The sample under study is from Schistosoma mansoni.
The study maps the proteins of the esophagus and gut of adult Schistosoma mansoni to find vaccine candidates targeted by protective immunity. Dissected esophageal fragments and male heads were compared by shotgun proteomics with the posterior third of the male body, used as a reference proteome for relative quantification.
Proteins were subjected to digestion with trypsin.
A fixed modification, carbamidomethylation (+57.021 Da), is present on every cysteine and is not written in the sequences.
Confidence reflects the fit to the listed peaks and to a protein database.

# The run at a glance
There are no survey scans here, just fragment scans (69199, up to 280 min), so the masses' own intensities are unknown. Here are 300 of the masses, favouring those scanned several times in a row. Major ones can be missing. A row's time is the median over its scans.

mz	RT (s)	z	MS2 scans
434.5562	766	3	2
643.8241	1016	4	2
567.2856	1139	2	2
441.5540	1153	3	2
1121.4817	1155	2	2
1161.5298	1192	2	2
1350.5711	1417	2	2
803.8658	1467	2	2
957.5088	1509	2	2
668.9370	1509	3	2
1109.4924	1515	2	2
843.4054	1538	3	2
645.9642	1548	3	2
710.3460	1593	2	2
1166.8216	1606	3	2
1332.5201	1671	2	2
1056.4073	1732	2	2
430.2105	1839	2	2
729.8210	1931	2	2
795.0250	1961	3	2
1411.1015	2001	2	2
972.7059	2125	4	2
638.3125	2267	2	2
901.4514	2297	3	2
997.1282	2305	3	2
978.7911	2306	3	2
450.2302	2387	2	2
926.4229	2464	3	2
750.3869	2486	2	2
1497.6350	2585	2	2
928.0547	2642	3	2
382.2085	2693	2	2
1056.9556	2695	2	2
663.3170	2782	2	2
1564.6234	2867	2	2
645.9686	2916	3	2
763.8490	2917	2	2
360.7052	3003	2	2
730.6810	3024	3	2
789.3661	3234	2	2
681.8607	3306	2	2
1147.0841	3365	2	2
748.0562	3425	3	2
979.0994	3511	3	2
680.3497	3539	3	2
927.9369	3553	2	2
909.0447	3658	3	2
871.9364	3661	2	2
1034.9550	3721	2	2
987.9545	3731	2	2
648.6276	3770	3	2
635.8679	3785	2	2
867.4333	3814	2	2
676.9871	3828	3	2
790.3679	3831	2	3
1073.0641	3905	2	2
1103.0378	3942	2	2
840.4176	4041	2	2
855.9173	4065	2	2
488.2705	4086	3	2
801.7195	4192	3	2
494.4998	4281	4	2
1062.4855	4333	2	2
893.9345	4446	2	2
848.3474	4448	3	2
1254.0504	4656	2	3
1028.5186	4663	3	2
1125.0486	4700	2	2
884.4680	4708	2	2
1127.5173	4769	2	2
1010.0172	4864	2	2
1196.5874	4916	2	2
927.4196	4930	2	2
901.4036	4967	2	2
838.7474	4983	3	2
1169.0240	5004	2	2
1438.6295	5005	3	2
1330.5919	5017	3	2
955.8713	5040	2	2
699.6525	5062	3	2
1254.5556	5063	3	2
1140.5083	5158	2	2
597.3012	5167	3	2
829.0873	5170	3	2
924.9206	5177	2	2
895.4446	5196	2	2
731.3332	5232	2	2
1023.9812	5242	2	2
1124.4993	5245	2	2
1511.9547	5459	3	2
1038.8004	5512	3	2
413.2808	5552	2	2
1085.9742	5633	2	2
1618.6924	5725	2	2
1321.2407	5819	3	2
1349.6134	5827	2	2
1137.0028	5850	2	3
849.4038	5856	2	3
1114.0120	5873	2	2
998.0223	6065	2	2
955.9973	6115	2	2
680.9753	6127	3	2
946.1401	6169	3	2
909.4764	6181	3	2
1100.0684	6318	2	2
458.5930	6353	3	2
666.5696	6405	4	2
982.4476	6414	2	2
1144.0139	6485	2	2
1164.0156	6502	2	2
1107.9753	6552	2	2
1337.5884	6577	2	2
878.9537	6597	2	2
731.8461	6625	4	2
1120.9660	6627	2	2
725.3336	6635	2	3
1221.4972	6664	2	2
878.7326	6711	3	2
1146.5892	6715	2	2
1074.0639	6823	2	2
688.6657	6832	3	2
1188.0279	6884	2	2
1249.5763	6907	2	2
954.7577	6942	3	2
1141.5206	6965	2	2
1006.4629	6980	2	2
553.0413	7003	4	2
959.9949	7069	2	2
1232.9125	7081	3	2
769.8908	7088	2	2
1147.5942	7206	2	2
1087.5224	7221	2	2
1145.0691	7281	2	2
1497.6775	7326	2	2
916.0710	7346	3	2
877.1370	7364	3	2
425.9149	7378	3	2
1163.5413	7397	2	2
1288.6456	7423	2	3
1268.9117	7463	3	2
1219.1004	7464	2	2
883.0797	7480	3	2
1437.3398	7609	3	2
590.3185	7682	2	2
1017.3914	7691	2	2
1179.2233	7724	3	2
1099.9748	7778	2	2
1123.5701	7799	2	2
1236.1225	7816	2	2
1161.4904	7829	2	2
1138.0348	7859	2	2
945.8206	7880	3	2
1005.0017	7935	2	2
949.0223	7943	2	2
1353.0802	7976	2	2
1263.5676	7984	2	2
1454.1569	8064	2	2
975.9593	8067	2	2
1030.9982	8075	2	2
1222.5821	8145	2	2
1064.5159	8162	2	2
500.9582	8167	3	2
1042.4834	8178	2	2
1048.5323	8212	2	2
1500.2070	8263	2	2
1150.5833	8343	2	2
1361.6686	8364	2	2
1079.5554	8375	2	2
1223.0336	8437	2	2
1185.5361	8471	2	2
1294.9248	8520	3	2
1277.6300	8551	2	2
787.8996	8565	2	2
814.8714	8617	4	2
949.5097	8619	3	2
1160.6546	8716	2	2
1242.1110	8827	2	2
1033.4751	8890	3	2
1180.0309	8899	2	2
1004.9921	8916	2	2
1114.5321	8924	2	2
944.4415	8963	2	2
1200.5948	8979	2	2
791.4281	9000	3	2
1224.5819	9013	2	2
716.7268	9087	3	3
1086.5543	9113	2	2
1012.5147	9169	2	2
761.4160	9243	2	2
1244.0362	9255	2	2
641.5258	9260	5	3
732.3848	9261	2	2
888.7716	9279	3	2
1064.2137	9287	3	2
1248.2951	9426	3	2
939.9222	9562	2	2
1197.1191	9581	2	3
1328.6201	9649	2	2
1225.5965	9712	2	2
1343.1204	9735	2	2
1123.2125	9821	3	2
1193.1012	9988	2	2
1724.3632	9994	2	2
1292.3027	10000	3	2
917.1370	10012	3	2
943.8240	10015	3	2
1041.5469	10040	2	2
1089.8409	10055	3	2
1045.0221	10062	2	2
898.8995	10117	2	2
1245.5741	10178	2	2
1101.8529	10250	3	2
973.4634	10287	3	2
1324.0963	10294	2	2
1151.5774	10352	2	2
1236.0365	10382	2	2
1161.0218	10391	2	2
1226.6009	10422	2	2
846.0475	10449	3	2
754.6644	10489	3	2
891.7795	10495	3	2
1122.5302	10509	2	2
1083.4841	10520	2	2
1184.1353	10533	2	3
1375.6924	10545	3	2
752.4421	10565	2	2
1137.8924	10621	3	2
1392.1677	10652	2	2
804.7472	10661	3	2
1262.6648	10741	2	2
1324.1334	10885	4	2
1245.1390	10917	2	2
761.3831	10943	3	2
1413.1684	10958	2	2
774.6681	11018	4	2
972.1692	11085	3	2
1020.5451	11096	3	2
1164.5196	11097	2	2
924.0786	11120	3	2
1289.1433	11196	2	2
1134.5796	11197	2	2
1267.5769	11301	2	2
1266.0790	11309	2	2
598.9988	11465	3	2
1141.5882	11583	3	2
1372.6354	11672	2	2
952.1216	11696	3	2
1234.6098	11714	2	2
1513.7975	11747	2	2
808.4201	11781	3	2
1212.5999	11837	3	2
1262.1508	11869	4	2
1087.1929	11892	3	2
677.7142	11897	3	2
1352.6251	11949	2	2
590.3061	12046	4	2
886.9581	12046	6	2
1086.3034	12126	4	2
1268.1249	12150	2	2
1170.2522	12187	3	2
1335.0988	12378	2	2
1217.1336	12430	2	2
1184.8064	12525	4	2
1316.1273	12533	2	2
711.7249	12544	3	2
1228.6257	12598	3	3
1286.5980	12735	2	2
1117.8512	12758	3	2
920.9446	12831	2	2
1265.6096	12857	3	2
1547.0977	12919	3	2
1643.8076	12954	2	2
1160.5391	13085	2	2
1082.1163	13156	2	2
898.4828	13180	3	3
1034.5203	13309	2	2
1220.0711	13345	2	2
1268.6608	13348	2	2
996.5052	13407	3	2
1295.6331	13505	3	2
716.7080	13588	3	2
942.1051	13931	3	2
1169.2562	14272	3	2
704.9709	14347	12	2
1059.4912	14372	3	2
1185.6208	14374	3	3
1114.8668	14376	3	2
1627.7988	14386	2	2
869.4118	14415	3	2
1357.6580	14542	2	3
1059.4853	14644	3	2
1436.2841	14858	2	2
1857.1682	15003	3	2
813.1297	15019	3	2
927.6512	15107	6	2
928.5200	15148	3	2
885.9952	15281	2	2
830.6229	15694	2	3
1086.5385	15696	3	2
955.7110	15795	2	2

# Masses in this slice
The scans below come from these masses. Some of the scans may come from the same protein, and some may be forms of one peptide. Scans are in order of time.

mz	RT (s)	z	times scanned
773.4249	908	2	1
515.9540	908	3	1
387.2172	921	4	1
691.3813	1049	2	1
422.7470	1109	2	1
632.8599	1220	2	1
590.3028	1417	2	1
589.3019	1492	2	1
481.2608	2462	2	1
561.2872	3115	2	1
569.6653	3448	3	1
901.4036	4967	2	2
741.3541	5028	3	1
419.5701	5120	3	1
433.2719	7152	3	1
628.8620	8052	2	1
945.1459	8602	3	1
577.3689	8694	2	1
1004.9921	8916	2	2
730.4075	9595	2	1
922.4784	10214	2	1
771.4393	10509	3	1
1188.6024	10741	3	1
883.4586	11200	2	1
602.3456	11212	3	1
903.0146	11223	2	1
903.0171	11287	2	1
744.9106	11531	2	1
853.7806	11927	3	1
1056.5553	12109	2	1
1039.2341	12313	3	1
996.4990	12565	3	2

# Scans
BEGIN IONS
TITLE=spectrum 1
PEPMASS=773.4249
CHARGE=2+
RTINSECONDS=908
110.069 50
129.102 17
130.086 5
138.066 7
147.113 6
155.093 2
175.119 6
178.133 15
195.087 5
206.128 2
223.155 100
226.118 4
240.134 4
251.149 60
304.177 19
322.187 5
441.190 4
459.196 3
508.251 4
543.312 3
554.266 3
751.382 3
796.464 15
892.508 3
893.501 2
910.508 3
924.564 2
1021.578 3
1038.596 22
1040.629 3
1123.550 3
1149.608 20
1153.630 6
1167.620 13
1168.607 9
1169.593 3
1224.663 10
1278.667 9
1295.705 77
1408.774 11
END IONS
What it could be:
- HIAADNKPRPIADK [very strong, 99%]
Source protein: Ras suppressor protein 1 (A0A5K4FEG8)
Labelled peaks: 223.155 a2, 1295.705 y12, 251.149 b2, 110.069 Imm-H, 1038.596 y9, 304.177 b3-H2O, 129.102 y1-H2O, 796.464 y7, 1408.774 y13, 1224.663 y11, 1278.667 y12-NH3, 1153.630 y10, 147.113 y1, 322.187 b3, 130.086 y1-NH3, 508.251 b5, 1021.578 y9-NH3, 543.312 y5, 924.564 y8

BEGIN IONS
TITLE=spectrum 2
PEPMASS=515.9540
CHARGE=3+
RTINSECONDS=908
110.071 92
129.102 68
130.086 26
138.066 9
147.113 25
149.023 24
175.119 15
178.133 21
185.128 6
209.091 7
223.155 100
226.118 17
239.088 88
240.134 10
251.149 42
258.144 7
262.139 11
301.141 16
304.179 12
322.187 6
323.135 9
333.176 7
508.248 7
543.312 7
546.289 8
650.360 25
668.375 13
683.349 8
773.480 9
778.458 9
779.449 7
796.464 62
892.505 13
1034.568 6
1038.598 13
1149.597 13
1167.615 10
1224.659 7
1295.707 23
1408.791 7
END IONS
Same neutral mass as scan 1, in a different charge state and at about the same time. Recurring here: that scan's b5, y1, y5, y7, y9, y11, y12 and y13.
What it could be:
- HIAADNKPRPIADK [very strong, 99%]
Source protein: Ras suppressor protein 1 (A0A5K4FEG8)
Labelled peaks: 223.155 a2, 110.071 Imm-H, 129.102 y1-H2O, 796.464 y7, 251.149 b2, 130.086 y1-NH3, 147.113 y1, 650.360 int. PRPIAD, 1295.707 y12, 1038.598 y9, 304.179 b3-H2O, 262.139 y2, 778.458 y7-H2O, 333.176 y3, 1224.659 y11, 543.312 y5, 508.248 b5, 1408.791 y13, 185.128 int. IA, 322.187 b3

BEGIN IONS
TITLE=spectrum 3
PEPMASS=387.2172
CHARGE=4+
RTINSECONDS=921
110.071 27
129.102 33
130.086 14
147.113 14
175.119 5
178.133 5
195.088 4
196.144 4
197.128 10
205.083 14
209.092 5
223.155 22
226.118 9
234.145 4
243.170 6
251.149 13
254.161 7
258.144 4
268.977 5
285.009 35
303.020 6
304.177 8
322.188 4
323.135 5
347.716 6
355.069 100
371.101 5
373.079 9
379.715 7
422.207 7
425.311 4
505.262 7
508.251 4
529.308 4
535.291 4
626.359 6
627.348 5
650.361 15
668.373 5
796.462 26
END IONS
The same neutral mass as scan 2, at another charge and at about the same time. The peaks in common include that scan's b2, b3, b5, y1 and y7.
What it could be:
- HIAADNKPRPIADK [strong, 90%]
Source protein: Ras suppressor protein 1 (A0A5K4FEG8)
Labelled peaks: 129.102 y1-H2O, 110.071 Imm-H, 796.462 y7, 223.155 a2, 650.361 int. PRPIAD, 130.086 y1-NH3, 147.113 y1, 251.149 b2, 304.177 b3-H2O, 508.251 b5, 322.188 b3

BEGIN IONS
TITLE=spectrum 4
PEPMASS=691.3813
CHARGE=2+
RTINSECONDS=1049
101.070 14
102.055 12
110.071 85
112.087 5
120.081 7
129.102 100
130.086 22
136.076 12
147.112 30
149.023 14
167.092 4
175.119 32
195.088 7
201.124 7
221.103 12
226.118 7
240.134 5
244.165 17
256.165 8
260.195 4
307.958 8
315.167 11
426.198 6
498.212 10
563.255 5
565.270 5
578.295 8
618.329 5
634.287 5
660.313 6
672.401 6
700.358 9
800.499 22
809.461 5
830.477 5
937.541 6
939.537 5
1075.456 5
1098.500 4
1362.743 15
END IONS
What it could be:
- EGKEHALEAIRK at M+1 [moderate, 80%]
Source protein: Ras suppressor protein 1 (A0A5K4FEG8), if the peptide is right
Labelled peaks: 129.102 y1-H2O, 110.071 Imm-H, 147.112 y1, 130.086 y1-NH3, 800.499 y7, 102.055 a1, 315.167 b3, 937.541 y8, 426.198 b4-H2O, 634.287 b6-H2O, 563.255 b5-H2O, 112.087 Imm-R-NH3

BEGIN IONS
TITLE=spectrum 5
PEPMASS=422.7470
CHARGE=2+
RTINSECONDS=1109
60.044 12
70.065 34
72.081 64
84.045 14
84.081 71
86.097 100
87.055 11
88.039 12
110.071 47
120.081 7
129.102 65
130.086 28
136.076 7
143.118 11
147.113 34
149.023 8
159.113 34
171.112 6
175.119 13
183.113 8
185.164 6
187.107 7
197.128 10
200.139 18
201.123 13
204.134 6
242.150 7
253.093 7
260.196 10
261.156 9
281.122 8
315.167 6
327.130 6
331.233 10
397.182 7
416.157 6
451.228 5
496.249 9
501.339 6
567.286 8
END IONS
What it could be:
- QGSAAVALK [very strong, 99%]
Source protein: Proteasome subunit alpha type (A0A5K4F0M9)
Labelled peaks: 86.097 Imm-L/I, 84.081 Imm-K-NH3, 129.102 y1-H2O, 72.081 Imm-V, 147.113 y1, 130.086 y1-NH3, 84.045 Imm-Q-NH3, 60.044 Imm-S, 260.196 y2, 331.233 y3, 496.249 b6-H2O, 567.286 b7-H2O, 242.150 int. AAV, 397.182 b5-H2O, 501.339 y5, 327.130 b4-NH3

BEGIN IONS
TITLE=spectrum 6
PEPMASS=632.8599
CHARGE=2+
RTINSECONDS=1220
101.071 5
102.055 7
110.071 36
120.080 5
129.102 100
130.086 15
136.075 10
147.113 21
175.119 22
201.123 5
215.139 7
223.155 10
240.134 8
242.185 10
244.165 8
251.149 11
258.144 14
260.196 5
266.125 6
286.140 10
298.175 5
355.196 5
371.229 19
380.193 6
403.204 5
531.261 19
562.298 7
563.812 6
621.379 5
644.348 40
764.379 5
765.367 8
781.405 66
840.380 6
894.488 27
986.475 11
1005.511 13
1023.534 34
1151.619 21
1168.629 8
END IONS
What it could be:
- LKELHLQNNR [very strong, 99%]
Source protein: Ras suppressor protein 1 (A0A5K4FEG8)
Labelled peaks: 781.405 y6, 644.348 y5, 110.071 Imm-H, 1023.534 y8, 894.488 y7, 175.119 y1, 1151.619 y9, 531.261 y4, 371.229 b3, 258.144 int. KE, 1005.511 y8-H2O, 251.149 int. LH, 242.185 b2, 223.155 int. LH-CO, 240.134 int. KE-H2O, 102.055 Imm-E, 380.193 int. ELH, 101.071 Imm-Q, 621.379 b5, 403.204 y3, 764.379 y6-NH3

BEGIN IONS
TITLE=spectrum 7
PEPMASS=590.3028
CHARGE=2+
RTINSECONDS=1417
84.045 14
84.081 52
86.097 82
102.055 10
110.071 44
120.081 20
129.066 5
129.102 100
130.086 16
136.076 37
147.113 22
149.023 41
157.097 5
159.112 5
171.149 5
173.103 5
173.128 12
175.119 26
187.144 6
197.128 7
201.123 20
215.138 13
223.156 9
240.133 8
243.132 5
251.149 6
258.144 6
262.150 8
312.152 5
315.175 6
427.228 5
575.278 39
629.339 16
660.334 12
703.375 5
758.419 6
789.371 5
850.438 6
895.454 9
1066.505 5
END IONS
What it could be:
- ITDFKPSESR [very strong, 99%]
Source protein: Glucosamine-6-phosphate isomerase (A0A3Q0KJ37)
Labelled peaks: 86.097 Imm-L/I, 84.081 Imm-K-NH3, 575.278 y5, 175.119 y1, 120.081 Imm-F, 84.045 Imm-E-H2O, 215.138 b2, 102.055 Imm-E, 262.150 y2, 197.128 b2-H2O, 187.144 a2, 850.438 y7, 312.152 b3-H2O, 1066.505 y9, 703.375 y6

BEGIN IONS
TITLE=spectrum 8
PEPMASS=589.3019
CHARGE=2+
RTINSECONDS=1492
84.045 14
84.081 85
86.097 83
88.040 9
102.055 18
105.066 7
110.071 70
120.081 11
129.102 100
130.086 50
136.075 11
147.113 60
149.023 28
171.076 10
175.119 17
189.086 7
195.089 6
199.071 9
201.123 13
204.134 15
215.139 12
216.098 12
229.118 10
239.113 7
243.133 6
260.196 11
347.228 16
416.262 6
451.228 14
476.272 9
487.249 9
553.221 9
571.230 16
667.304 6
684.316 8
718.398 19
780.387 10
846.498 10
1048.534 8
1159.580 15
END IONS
What it could be:
- ESDKEIESLK [very strong, 99%]
Source protein: GrpE protein homolog (A0A3Q0KGT2)
Labelled peaks: 129.102 y1-H2O, 84.081 Imm-K-NH3, 86.097 Imm-L/I, 147.113 y1, 130.086 y1-NH3, 718.398 y6, 102.055 a1, 347.228 y3, 571.230 b5-H2O, 84.045 Imm-E-H2O, 260.196 y2, 846.498 y7, 476.272 y4, 199.071 b2-H2O, 88.040 Imm-D, 684.316 b6-H2O, 189.086 a2

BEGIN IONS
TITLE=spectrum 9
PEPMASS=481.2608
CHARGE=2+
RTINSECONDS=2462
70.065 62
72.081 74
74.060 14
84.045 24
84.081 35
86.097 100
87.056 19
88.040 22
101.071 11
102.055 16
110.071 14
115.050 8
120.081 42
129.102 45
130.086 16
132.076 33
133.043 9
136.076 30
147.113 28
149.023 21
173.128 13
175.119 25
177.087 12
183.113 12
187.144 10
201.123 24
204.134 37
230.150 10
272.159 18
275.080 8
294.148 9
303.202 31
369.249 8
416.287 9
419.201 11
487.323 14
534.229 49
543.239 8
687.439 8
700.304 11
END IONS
What it could be:
- NCSLAIVGK [very strong, 99%]
Source protein: Proteasome subunit alpha type (A0A5K4F0M9)
Labelled peaks: 86.097 Imm-L/I, 72.081 Imm-V, 129.102 y1-H2O, 204.134 y2, 84.081 Imm-K-NH3, 303.202 y3, 147.113 y1, 87.056 a1, 272.159 int. SLA, 130.086 y1-NH3, 487.323 y5, 416.287 y4, 133.043 Imm-C(cam), 275.080 b2, 687.439 y7

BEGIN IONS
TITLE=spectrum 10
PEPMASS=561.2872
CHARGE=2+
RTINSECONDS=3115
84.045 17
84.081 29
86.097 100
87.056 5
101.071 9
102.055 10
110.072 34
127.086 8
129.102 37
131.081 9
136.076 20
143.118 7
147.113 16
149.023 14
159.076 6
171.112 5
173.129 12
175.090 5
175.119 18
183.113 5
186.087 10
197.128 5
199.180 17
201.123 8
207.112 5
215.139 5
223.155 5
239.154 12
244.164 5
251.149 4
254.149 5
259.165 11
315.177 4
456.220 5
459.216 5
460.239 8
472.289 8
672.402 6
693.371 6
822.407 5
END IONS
What it could be:
- LIEFYHDGK [weak, 55%]
Source protein: Glucosamine-6-phosphate isomerase (A0A3Q0KJ37), if the peptide is right
Labelled peaks: 86.097 Imm-L/I, 129.102 y1-H2O, 110.072 Imm-H, 84.081 Imm-K-NH3, 136.076 Imm-Y, 84.045 Imm-E-H2O, 199.180 a2, 147.113 y1, 102.055 Imm-E, 456.220 y4

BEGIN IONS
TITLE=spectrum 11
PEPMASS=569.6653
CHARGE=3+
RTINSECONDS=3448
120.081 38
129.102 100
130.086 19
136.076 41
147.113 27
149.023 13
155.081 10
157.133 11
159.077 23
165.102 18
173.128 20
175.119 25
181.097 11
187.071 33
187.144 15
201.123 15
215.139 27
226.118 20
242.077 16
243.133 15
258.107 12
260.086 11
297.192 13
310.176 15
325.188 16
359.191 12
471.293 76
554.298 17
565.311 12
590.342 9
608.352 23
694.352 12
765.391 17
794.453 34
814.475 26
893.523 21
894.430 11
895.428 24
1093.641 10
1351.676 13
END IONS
What it could be:
- LKDSGITVVSVHPGAVK [strong, 90%]
Source protein: Retinol dehydrogenase 12 (A0A3Q0KVF6)
Labelled peaks: 129.102 y1-H2O, 471.293 y5, 794.453 y8, 147.113 y1, 814.475 b8, 608.352 y6, 893.523 y9, 226.118 int. PGA, 130.086 y1-NH3, 325.188 int. PGAV, 242.077 int. DSG-H2O, 359.191 int. SGIT, 260.086 int. DSG, 1093.641 y11

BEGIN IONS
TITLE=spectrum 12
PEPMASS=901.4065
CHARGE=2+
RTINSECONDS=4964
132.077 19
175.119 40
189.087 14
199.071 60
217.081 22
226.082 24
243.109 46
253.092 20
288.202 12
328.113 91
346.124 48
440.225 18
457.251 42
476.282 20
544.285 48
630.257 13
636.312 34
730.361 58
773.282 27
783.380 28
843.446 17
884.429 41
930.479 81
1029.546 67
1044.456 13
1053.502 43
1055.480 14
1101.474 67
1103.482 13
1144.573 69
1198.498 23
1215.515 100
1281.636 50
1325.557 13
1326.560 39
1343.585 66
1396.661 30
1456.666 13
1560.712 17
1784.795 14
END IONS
What it could be:
- NQYDHDVSIWSPQGR [strong, 90%]
Source protein: Proteasome subunit alpha type (A0A5K4F0M9)
Labelled peaks: 930.479 y8, 1144.573 y10, 1029.546 y9, 730.361 y6, 1281.636 y11, 544.285 y5, 243.109 b2, 457.251 y4, 175.119 y1, 1396.661 y12, 773.282 b6, 226.082 b2-NH3, 253.092 int. DH, 440.225 y4-NH3, 843.446 y7
Another precursor seems to contribute: DTEIQNGCTFCSTIR [z=2] - 217.081 b2, 288.202 y2, 346.124 b3, 476.282 y4, 636.312 y5, 783.380 y6, 884.429 y7, 1044.456 y8, 1101.474 y9, 1343.585 y11, 1456.666 y12

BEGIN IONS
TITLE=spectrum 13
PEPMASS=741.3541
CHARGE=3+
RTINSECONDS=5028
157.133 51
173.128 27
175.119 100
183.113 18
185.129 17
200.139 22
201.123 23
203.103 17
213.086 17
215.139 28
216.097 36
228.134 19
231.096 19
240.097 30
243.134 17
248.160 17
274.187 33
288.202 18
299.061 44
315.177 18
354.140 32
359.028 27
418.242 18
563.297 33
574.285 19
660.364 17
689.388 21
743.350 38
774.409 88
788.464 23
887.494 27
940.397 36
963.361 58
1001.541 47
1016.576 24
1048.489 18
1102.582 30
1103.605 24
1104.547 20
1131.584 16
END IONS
What it could be: no peptide assigned

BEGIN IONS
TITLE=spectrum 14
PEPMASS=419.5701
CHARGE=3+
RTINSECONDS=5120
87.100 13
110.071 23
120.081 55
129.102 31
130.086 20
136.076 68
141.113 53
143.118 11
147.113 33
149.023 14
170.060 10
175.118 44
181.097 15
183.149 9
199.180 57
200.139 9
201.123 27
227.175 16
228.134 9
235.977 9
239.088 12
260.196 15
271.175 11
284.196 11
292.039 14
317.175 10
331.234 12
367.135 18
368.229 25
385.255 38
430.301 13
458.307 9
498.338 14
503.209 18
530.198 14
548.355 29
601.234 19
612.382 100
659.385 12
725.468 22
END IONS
What it could be:
- NHDYAIIVALK [very strong, 99%]
Source protein: Proteasome subunit alpha type (A0A5K4F0M9)
Labelled peaks: 136.076 Imm-Y, 147.113 y1, 129.102 y1-H2O, 110.071 Imm-H, 130.086 y1-NH3, 601.234 b5, 367.135 b3, 260.196 y2, 530.198 b4, 430.301 y4, 331.234 y3, 284.196 int. IVA

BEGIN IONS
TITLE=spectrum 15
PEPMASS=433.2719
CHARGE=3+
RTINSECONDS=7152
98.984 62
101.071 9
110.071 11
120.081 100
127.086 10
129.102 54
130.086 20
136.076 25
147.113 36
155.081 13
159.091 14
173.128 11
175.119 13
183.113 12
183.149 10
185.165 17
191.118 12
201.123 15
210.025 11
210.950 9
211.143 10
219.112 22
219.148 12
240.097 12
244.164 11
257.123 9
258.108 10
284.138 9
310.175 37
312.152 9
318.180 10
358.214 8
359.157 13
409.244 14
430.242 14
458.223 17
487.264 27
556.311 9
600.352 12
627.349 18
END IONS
What it could be:
- LVKPLFLGPWK [strong, 90%]
Source protein: Retinol dehydrogenase 12 (A0A3Q0KVF6)
Labelled peaks: 120.081 Imm-F, 129.102 y1-H2O, 147.113 y1, 487.264 y4, 130.086 y1-NH3, 185.165 a2, 159.091 Imm-W, 430.242 y3, 600.352 y5, 318.180 int. FLG, 211.143 b4-NH3++, 358.214 int. PLF
Another precursor seems to contribute: VTEQVLAFVYK [z=3] - 201.123 b2, 310.175 y2, 409.244 y3, 458.223 b4, 556.311 y4, 627.349 y5

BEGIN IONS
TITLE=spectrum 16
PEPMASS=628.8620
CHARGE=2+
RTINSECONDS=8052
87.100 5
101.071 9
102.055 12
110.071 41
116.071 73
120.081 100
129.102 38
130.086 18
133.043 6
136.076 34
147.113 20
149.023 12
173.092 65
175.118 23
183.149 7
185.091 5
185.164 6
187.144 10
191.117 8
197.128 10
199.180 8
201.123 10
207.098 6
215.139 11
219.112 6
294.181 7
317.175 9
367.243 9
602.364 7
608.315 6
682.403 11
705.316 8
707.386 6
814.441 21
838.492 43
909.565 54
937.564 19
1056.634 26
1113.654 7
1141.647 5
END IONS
What it could be:
- PLRPAFVGVFGP [very strong, 99%]
Source protein: GrpE protein homolog (A0A3Q0KGT2)
Labelled peaks: 120.081 Imm-F, 116.071 y1, 173.092 y2, 909.565 a9, 838.492 b8, 937.564 b9, 682.403 b6, 367.243 b3, 191.117 int. AF-CO, 183.149 a2, 1113.654 a11, 219.112 int. AF, 1141.647 b11

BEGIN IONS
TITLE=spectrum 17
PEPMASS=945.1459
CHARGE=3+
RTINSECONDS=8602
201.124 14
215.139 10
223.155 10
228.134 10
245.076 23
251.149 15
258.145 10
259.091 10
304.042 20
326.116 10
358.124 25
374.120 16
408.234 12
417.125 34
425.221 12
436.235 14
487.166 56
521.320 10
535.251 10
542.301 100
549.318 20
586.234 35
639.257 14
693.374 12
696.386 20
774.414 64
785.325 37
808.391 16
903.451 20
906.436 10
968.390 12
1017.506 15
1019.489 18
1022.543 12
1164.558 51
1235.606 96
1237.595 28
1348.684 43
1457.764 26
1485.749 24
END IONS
What it could be:
- AGGIHLFVGGIGPDGHIAFNEPGSSLASR [strong, 90%]
Source protein: Glucosamine-6-phosphate isomerase (A0A3Q0KJ37)
Labelled peaks: 1235.606 y12, 774.414 y8, 1164.558 y11, 1348.684 b15, 1457.764 a16, 1485.749 b16, 549.318 b6, 696.386 b7, 903.451 y9, 1017.506 y10, 436.235 b5, 408.234 a5, 906.436 y18++, 521.320 a6, 228.134 int. GGI

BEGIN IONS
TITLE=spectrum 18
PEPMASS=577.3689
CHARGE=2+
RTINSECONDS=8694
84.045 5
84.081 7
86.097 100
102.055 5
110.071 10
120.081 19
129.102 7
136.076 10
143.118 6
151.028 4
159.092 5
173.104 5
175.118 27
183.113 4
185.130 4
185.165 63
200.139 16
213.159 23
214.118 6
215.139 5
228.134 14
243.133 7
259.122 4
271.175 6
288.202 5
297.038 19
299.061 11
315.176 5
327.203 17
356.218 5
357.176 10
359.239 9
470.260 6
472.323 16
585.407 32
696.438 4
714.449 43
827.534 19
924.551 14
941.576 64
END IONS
What it could be:
- LVNLEILALR [very strong, 99%]
Source protein: Ras suppressor protein 1 (A0A5K4FEG8)
Labelled peaks: 86.097 Imm-L/I, 941.576 y8, 185.165 a2, 714.449 y6, 585.407 y5, 175.118 y1, 213.159 b2, 827.534 y7, 327.203 b3, 472.323 y4, 200.139 int. NL-CO, 924.551 y8-NH3, 228.134 int. NL, 357.176 int. NLE, 359.239 y3, 243.133 int. LE, 214.118 int. VN, 271.175 y2-NH3, 470.260 int. NLEI, 288.202 y2, 84.045 Imm-E-H2O, 215.139 int. LE-CO, 356.218 int. LEI, 102.055 Imm-E, 696.438 y6-H2O, 185.130 int. LA

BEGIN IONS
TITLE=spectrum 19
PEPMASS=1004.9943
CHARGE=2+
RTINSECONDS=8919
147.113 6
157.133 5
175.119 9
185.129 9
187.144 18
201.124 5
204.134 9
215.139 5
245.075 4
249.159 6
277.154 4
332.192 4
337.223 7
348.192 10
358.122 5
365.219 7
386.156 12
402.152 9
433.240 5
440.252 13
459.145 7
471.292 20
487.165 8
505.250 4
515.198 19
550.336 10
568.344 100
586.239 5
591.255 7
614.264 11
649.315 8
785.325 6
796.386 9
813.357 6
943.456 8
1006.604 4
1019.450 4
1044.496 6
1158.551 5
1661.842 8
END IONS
What it could be:
- ALYLSDNDFECIPPGIGK [strong, 90%]
Source protein: Ras suppressor protein 1 (A0A5K4FEG8)
Labelled peaks: 568.344 y6, 471.292 y5, 348.192 b3, 185.129 b2, 204.134 y2, 365.219 int. IPPG, 147.113 y1, 157.133 a2

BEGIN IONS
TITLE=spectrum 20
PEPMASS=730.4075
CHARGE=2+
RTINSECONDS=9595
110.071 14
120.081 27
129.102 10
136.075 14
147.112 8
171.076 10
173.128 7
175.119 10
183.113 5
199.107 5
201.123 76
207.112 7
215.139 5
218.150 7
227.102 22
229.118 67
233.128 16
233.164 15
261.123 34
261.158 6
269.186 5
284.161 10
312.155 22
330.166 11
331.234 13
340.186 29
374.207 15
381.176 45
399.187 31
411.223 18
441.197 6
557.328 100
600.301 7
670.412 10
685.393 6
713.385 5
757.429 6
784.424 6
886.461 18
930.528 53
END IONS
What it could be:
- DLTSIPYIPELAK [very strong, 99%]
Source protein: Ras suppressor protein 1 (A0A5K4FEG8)
Labelled peaks: 557.328 y5, 201.123 a2, 229.118 b2, 930.528 y8, 261.123 int. PY, 399.187 b4-H2O, 340.186 int. IPE, 227.102 int. PE, 312.155 b3-H2O, 411.223 int. PELA, 233.128 int. PY-CO, 374.207 int. IPY, 136.075 Imm-Y, 331.234 y3, 330.166 b3, 129.102 y1-H2O, 670.412 y6, 147.112 y1, 600.301 int. PYIPE, 218.150 y2, 199.107 int. PE-CO, 215.139 int. LT, 713.385 int. PYIPEL

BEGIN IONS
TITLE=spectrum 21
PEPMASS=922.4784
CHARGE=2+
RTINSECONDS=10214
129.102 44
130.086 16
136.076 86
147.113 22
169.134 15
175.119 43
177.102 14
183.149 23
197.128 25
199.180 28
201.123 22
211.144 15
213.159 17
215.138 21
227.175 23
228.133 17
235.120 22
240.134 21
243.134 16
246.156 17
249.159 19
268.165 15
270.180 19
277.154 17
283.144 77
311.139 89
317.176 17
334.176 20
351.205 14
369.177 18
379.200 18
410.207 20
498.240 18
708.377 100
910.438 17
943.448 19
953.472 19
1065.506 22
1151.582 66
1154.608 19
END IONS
What it could be:
- YFVLGLPTGSTPLGMYK [strong, 90%]
Source protein: Glucosamine-6-phosphate isomerase (A0A3Q0KJ37)
Labelled peaks: 708.377 y6, 311.139 b2, 136.076 Imm-Y, 283.144 a2, 1151.582 y11, 129.102 y1-H2O, 183.149 int. LP-CO, 147.113 y1, 410.207 b3, 270.180 int. VLG, 953.472 y9, 498.240 y4, 213.159 int. VL, 130.086 y1-NH3, 268.165 int. GLP, 211.144 int. LP

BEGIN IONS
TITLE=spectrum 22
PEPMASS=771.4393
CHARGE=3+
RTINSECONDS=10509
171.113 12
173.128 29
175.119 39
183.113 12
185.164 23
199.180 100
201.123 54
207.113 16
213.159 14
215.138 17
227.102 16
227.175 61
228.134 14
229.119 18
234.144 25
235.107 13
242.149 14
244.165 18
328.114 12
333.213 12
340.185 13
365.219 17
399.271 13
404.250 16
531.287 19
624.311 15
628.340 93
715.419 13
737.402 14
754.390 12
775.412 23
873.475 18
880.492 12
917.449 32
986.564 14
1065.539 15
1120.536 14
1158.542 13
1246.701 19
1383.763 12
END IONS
What it could be:
- IIVTYPELHFLINNAGLAVSK [strong, 90%]
Source protein: Retinol dehydrogenase 12 (A0A3Q0KVF6)
Labelled peaks: 199.180 a2, 227.175 b2, 234.144 y2, 1246.701 y12, 873.475 y9, 404.250 y4, 624.311 int. PELHF, 737.402 int. PELHFL, 242.149 int. AGL, 986.564 y10, 340.185 int. PEL, 333.213 y3, 1383.763 y13

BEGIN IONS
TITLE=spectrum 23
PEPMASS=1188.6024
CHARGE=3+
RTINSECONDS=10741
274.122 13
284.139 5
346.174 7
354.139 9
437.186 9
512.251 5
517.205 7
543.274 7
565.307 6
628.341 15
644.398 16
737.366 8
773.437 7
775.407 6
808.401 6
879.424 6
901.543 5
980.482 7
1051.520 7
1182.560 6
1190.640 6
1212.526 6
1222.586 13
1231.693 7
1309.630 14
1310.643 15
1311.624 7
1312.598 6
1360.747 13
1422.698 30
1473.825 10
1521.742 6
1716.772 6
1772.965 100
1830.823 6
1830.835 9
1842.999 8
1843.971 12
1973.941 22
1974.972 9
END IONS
What it could be:
- GAQTTLYTVLSDNLISGGYYSNCALKEPSTIVK [weak, 60%]
Source protein: Retinol dehydrogenase 12 (A0A3Q0KVF6), if the peptide is right
Labelled peaks: 1973.941 y18, 644.398 y6, 773.437 y7, 901.543 y8

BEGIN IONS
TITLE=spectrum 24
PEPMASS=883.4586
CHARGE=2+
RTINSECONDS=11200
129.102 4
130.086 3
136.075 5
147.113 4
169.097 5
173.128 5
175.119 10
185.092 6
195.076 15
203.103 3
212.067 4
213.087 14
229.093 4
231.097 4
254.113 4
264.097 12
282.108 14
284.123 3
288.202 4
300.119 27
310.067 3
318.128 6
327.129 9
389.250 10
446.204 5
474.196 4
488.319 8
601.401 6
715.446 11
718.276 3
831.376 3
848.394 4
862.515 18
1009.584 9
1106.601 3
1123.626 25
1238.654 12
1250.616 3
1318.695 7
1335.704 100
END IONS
What it could be:
- ETSLPDNFFNLVTLR [very strong, 99%]
Source protein: Ras suppressor protein 1 (A0A5K4FEG8)
Labelled peaks: 1335.704 y11, 300.119 b3-H2O, 1123.626 y9, 862.515 y7, 213.087 b2-H2O, 1238.654 y10, 715.446 y6, 389.250 y3, 175.119 y1, 327.129 int. PDN, 1009.584 y8, 488.319 y4, 318.128 b3, 601.401 y5, 474.196 int. PDNF, 288.202 y2, 231.097 b2, 1106.601 y9-NH3, 203.103 a2

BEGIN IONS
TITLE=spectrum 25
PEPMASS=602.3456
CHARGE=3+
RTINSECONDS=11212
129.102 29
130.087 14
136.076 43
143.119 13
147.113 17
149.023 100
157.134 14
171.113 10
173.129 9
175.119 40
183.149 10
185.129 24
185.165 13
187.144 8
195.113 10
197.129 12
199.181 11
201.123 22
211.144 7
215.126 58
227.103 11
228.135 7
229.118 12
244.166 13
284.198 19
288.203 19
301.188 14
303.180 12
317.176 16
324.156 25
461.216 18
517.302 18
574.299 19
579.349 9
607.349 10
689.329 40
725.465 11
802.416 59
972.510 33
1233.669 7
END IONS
What it could be:
- LAVLPPELGILDLCGPK [very strong, 99%]
Source protein: Ras suppressor protein 1 (A0A5K4FEG8)
Labelled peaks: 802.416 y7, 689.329 y6, 972.510 y9, 129.102 y1-H2O, 324.156 int. PPE, 185.129 b2, 284.198 b3, 574.299 y5, 461.216 y4, 147.113 y1, 157.134 a2, 301.188 y3, 130.087 y1-NH3, 244.166 y2, 607.349 int. PPELGI

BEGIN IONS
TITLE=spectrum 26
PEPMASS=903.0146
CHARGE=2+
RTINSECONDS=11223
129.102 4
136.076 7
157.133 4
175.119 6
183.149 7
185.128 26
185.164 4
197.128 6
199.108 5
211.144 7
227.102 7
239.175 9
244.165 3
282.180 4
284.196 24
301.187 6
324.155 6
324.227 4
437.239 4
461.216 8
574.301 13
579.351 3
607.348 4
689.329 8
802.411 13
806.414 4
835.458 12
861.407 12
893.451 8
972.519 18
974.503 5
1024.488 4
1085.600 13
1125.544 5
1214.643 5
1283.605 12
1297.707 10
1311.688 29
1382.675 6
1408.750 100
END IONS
Same neutral mass as scan 25, in a different charge state and at about the same time. Shared peaks include scan 25's b3, y2, y3, y4, y5, y6, y7 and y9.
What it could be:
- LAVLPPELGILDLCGPK [very strong, 99%]
Source protein: Ras suppressor protein 1 (A0A5K4FEG8)
Labelled peaks: 1408.750 y13, 1311.688 y12, 185.128 b2, 284.196 b3, 972.519 y9, 1085.600 y10, 802.411 y7, 574.301 y5, 689.329 y6, 461.216 y4, 211.144 int. LP, 183.149 int. LP-CO, 227.102 int. PE, 324.155 int. PPE, 301.187 y3, 1214.643 y11, 199.108 int. PE-CO, 437.239 int. LPPE, 129.102 y1-H2O, 607.348 int. PPELGI, 157.133 a2, 244.165 y2

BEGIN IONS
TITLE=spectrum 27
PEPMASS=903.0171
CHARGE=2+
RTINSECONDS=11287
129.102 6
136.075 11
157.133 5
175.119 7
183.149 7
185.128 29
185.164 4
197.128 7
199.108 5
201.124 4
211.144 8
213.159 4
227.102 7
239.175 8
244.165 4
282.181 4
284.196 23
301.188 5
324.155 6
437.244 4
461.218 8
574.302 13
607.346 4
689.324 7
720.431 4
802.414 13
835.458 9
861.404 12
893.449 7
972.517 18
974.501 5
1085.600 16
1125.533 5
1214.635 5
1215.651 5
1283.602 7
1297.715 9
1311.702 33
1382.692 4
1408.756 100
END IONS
Same neutral mass as scan 25, at another charge. Shared peaks include scan 25's b3, y2, y3, y4, y5, y6, y7 and y9.
What it could be:
- LAVLPPELGILDLCGPK [very strong, 99%]
Source protein: Ras suppressor protein 1 (A0A5K4FEG8)
Labelled peaks: 1408.756 y13, 1311.702 y12, 185.128 b2, 284.196 b3, 972.517 y9, 1085.600 y10, 574.302 y5, 802.414 y7, 461.218 y4, 211.144 int. LP, 227.102 int. PE, 183.149 int. LP-CO, 689.324 y6, 324.155 int. PPE, 129.102 y1-H2O, 301.188 y3, 199.108 int. PE-CO, 157.133 a2, 1214.635 y11, 607.346 int. PPELGI, 720.431 b7, 185.164 int. VL-CO, 213.159 int. VL, 244.165 y2

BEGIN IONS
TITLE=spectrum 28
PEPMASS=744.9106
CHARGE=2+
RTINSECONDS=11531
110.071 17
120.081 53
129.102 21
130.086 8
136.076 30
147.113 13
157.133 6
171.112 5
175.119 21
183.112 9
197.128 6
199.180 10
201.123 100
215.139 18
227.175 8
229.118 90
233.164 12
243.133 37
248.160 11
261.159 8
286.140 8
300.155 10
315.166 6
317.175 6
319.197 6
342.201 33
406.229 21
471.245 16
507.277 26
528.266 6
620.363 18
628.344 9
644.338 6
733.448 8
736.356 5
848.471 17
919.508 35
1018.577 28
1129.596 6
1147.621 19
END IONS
What it could be:
- DLLEVADILTSATK [very strong, 99%]
Source protein: GrpE protein homolog (A0A3Q0KGT2)
Labelled peaks: 201.123 a2, 229.118 b2, 243.133 int. LE, 919.508 y9, 342.201 b3, 1018.577 y10, 507.277 y5, 129.102 y1-H2O, 406.229 y4, 1147.621 y11, 215.139 int. LT, 620.363 y6, 848.471 y8, 471.245 b4, 147.113 y1, 248.160 y2, 199.180 int. LL-CO, 300.155 int. EVA, 733.448 y7, 130.086 y1-NH3, 227.175 int. LL, 286.140 int. VAD, 197.128 int. LT-H2O, 319.197 y3, 171.112 int. VA

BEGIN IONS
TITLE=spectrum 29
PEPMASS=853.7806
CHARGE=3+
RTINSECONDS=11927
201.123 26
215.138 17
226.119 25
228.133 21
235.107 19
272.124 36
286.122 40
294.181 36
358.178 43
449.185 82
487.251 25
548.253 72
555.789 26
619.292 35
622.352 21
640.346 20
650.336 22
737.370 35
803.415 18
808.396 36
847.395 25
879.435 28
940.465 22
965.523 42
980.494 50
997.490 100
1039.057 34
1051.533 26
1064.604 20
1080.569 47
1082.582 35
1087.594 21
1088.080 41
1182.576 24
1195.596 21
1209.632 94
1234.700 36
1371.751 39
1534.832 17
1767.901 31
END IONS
What it could be:
- DGVNPPFANLYHGLVLTESQLFK [strong, 90%]
Source protein: GrpE protein homolog (A0A3Q0KGT2)
Labelled peaks: 965.523 y8, 1371.751 y12, 272.124 b3, 294.181 y2, 1234.700 y11, 1039.057 y18++, 622.352 y5, 1087.594 y19++, 640.346 int. PPFANL, 1064.604 y9, 1534.832 y13

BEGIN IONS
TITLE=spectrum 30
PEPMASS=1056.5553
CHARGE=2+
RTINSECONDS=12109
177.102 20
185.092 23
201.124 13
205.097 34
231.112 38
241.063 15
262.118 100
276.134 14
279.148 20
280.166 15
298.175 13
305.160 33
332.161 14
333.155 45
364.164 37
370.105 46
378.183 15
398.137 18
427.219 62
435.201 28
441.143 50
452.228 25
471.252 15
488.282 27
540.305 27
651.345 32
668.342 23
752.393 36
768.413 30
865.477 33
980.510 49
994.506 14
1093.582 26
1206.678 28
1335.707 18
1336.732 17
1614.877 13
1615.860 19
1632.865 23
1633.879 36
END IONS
What it could be:
- GFGAFPSLEILDLTYNNLK [very strong, 99%]
Source protein: Ras suppressor protein 1 (A0A5K4FEG8)
Labelled peaks: 262.118 b3, 427.219 int. PSLE, 980.510 y8, 333.155 b4, 752.393 y6, 205.097 b2, 865.477 y7, 305.160 a4, 651.345 y5, 768.413 y13++, 1206.678 y10, 488.282 y4, 540.305 int. PSLEI, 1093.582 y9, 185.092 int. PS, 177.102 a2, 1615.860 y14-NH3, 1335.707 y11, 280.166 int. PSL-H2O, 471.252 y4-NH3, 276.134 int. FGA, 332.161 int. FPS, 298.175 int. PSL, 201.124 int. SL, 1614.877 y14-H2O

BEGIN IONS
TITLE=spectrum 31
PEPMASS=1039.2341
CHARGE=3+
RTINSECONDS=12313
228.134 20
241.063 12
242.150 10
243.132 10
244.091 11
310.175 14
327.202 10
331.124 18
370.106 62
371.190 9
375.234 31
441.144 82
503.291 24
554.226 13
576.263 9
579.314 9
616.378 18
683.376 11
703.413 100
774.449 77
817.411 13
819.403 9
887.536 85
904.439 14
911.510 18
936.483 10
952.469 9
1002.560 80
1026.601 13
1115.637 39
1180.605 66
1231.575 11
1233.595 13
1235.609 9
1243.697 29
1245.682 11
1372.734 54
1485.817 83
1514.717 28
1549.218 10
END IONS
What it could be:
- QVVSSLSPIYSDQLIIEQLDLASLQSIR [very strong, 99%]
Source protein: Retinol dehydrogenase 12 (A0A3Q0KVF6)
Labelled peaks: 703.413 y6, 887.536 y8, 1485.817 y13, 1002.560 y9, 774.449 y7, 1372.734 y12, 1115.637 y10, 375.234 y3, 1243.697 y11, 503.291 y4, 228.134 b2, 331.124 int. SDQ, 616.378 y5, 911.510 b9, 310.175 b3-NH3, 244.091 int. DQ, 683.376 b7-H2O, 327.202 b3, 242.150 int. QL, 243.132 int. IE, 371.190 int. IEQ, 576.263 int. PIYSD

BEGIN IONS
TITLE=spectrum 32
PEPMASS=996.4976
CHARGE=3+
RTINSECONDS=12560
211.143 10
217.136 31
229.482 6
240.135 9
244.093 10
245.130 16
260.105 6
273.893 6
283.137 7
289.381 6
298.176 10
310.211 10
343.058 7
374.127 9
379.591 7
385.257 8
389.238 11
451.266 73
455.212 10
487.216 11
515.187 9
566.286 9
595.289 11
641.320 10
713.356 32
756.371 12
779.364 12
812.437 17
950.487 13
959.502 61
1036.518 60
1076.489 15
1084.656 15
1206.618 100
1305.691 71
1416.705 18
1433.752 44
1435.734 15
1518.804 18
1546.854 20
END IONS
What it could be:
- LSGNDWVSPIEDQLQVGLSHVFDYIR [strong, 90%]
Source protein: Ras suppressor protein 1 (A0A5K4FEG8)
Labelled peaks: 1206.618 y10, 451.266 y3, 1305.691 y11, 1036.518 y8, 1433.752 y12, 713.356 y5, 1546.854 y13, 1416.705 y12-NH3, 812.437 y6, 487.216 b5, 211.143 int. PI, 298.176 int. SPI, 244.093 int. DQ, 455.212 int. PIED, 374.127 int. SGND, 566.286 y4, 240.135 b3-H2O

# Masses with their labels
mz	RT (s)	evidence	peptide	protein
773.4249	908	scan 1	HIAADNKPRPIADK	Ras suppressor protein 1 (A0A5K4FEG8)
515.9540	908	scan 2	HIAADNKPRPIADK	Ras suppressor protein 1 (A0A5K4FEG8)
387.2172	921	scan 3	HIAADNKPRPIADK	Ras suppressor protein 1 (A0A5K4FEG8)
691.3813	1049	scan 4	EGKEHALEAIRK at M+1 (uncertain)	Ras suppressor protein 1 (A0A5K4FEG8), if the peptide is right
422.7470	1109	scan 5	QGSAAVALK	Proteasome subunit alpha type (A0A5K4F0M9)
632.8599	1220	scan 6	LKELHLQNNR	Ras suppressor protein 1 (A0A5K4FEG8)
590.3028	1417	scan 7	ITDFKPSESR	Glucosamine-6-phosphate isomerase (A0A3Q0KJ37)
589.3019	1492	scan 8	ESDKEIESLK	GrpE protein homolog (A0A3Q0KGT2)
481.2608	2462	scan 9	NCSLAIVGK	Proteasome subunit alpha type (A0A5K4F0M9)
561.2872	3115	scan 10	LIEFYHDGK (uncertain)	Glucosamine-6-phosphate isomerase (A0A3Q0KJ37), if the peptide is right
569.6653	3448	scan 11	LKDSGITVVSVHPGAVK	Retinol dehydrogenase 12 (A0A3Q0KVF6)
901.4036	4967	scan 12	NQYDHDVSIWSPQGR	Proteasome subunit alpha type (A0A5K4F0M9)
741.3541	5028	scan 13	unknown	-
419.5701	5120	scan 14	NHDYAIIVALK	Proteasome subunit alpha type (A0A5K4F0M9)
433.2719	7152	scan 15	LVKPLFLGPWK	Retinol dehydrogenase 12 (A0A3Q0KVF6)
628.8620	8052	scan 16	PLRPAFVGVFGP	GrpE protein homolog (A0A3Q0KGT2)
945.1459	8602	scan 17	AGGIHLFVGGIGPDGHIAFNEPGSSLASR	Glucosamine-6-phosphate isomerase (A0A3Q0KJ37)
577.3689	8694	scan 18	LVNLEILALR	Ras suppressor protein 1 (A0A5K4FEG8)
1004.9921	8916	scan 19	ALYLSDNDFECIPPGIGK	Ras suppressor protein 1 (A0A5K4FEG8)
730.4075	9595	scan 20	DLTSIPYIPELAK	Ras suppressor protein 1 (A0A5K4FEG8)
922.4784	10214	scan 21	YFVLGLPTGSTPLGMYK	Glucosamine-6-phosphate isomerase (A0A3Q0KJ37)
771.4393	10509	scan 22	IIVTYPELHFLINNAGLAVSK	Retinol dehydrogenase 12 (A0A3Q0KVF6)
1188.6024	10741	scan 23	GAQTTLYTVLSDNLISGGYYSNCALKEPSTIVK (uncertain)	Retinol dehydrogenase 12 (A0A3Q0KVF6), if the peptide is right
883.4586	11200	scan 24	ETSLPDNFFNLVTLR	Ras suppressor protein 1 (A0A5K4FEG8)
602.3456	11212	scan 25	LAVLPPELGILDLCGPK	Ras suppressor protein 1 (A0A5K4FEG8)
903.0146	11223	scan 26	LAVLPPELGILDLCGPK	Ras suppressor protein 1 (A0A5K4FEG8)
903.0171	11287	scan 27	LAVLPPELGILDLCGPK	Ras suppressor protein 1 (A0A5K4FEG8)
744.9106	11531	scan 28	DLLEVADILTSATK	GrpE protein homolog (A0A3Q0KGT2)
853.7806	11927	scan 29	DGVNPPFANLYHGLVLTESQLFK	GrpE protein homolog (A0A3Q0KGT2)
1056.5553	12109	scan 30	GFGAFPSLEILDLTYNNLK	Ras suppressor protein 1 (A0A5K4FEG8)
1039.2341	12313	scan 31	QVVSSLSPIYSDQLIIEQLDLASLQSIR	Retinol dehydrogenase 12 (A0A3Q0KVF6)
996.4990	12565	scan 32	LSGNDWVSPIEDQLQVGLSHVFDYIR	Ras suppressor protein 1 (A0A5K4FEG8)

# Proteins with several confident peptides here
- Scans 1, 2, 3, 6, 18, 19, 20, 24, 25, 26, 27, 30 and 32: 9 peptides of Ras suppressor protein 1 (A0A5K4FEG8). These scans cover residues 30-42, 108-169, 186-212, 217-242 and 253-266 of its 275 residues. Scan 4 may belong here too.
- Scans 5, 9, 12 and 14: 4 peptides of Proteasome subunit alpha type (A0A5K4F0M9). These scans cover residues 4-18, 31-50 and 209-217 of its 263 residues.
- Scans 7, 17 and 21: 3 peptides of Glucosamine-6-phosphate isomerase (A0A3Q0KJ37). These scans cover residues 24-50 and 128-156 of its 255 residues. Scan 10 may belong here too.
- Scans 8, 16, 28 and 29: 4 peptides of GrpE protein homolog (A0A3Q0KGT2). These scans cover residues 55-64, 113-126, 135-157 and 211-222 of its 222 residues.
- Scans 11, 15, 22 and 31: 4 peptides of Retinol dehydrogenase 12 (A0A3Q0KVF6). These scans cover residues 84-111, 117-137, 224-240 and 258-268 of its 323 residues. Scan 23 may belong here too.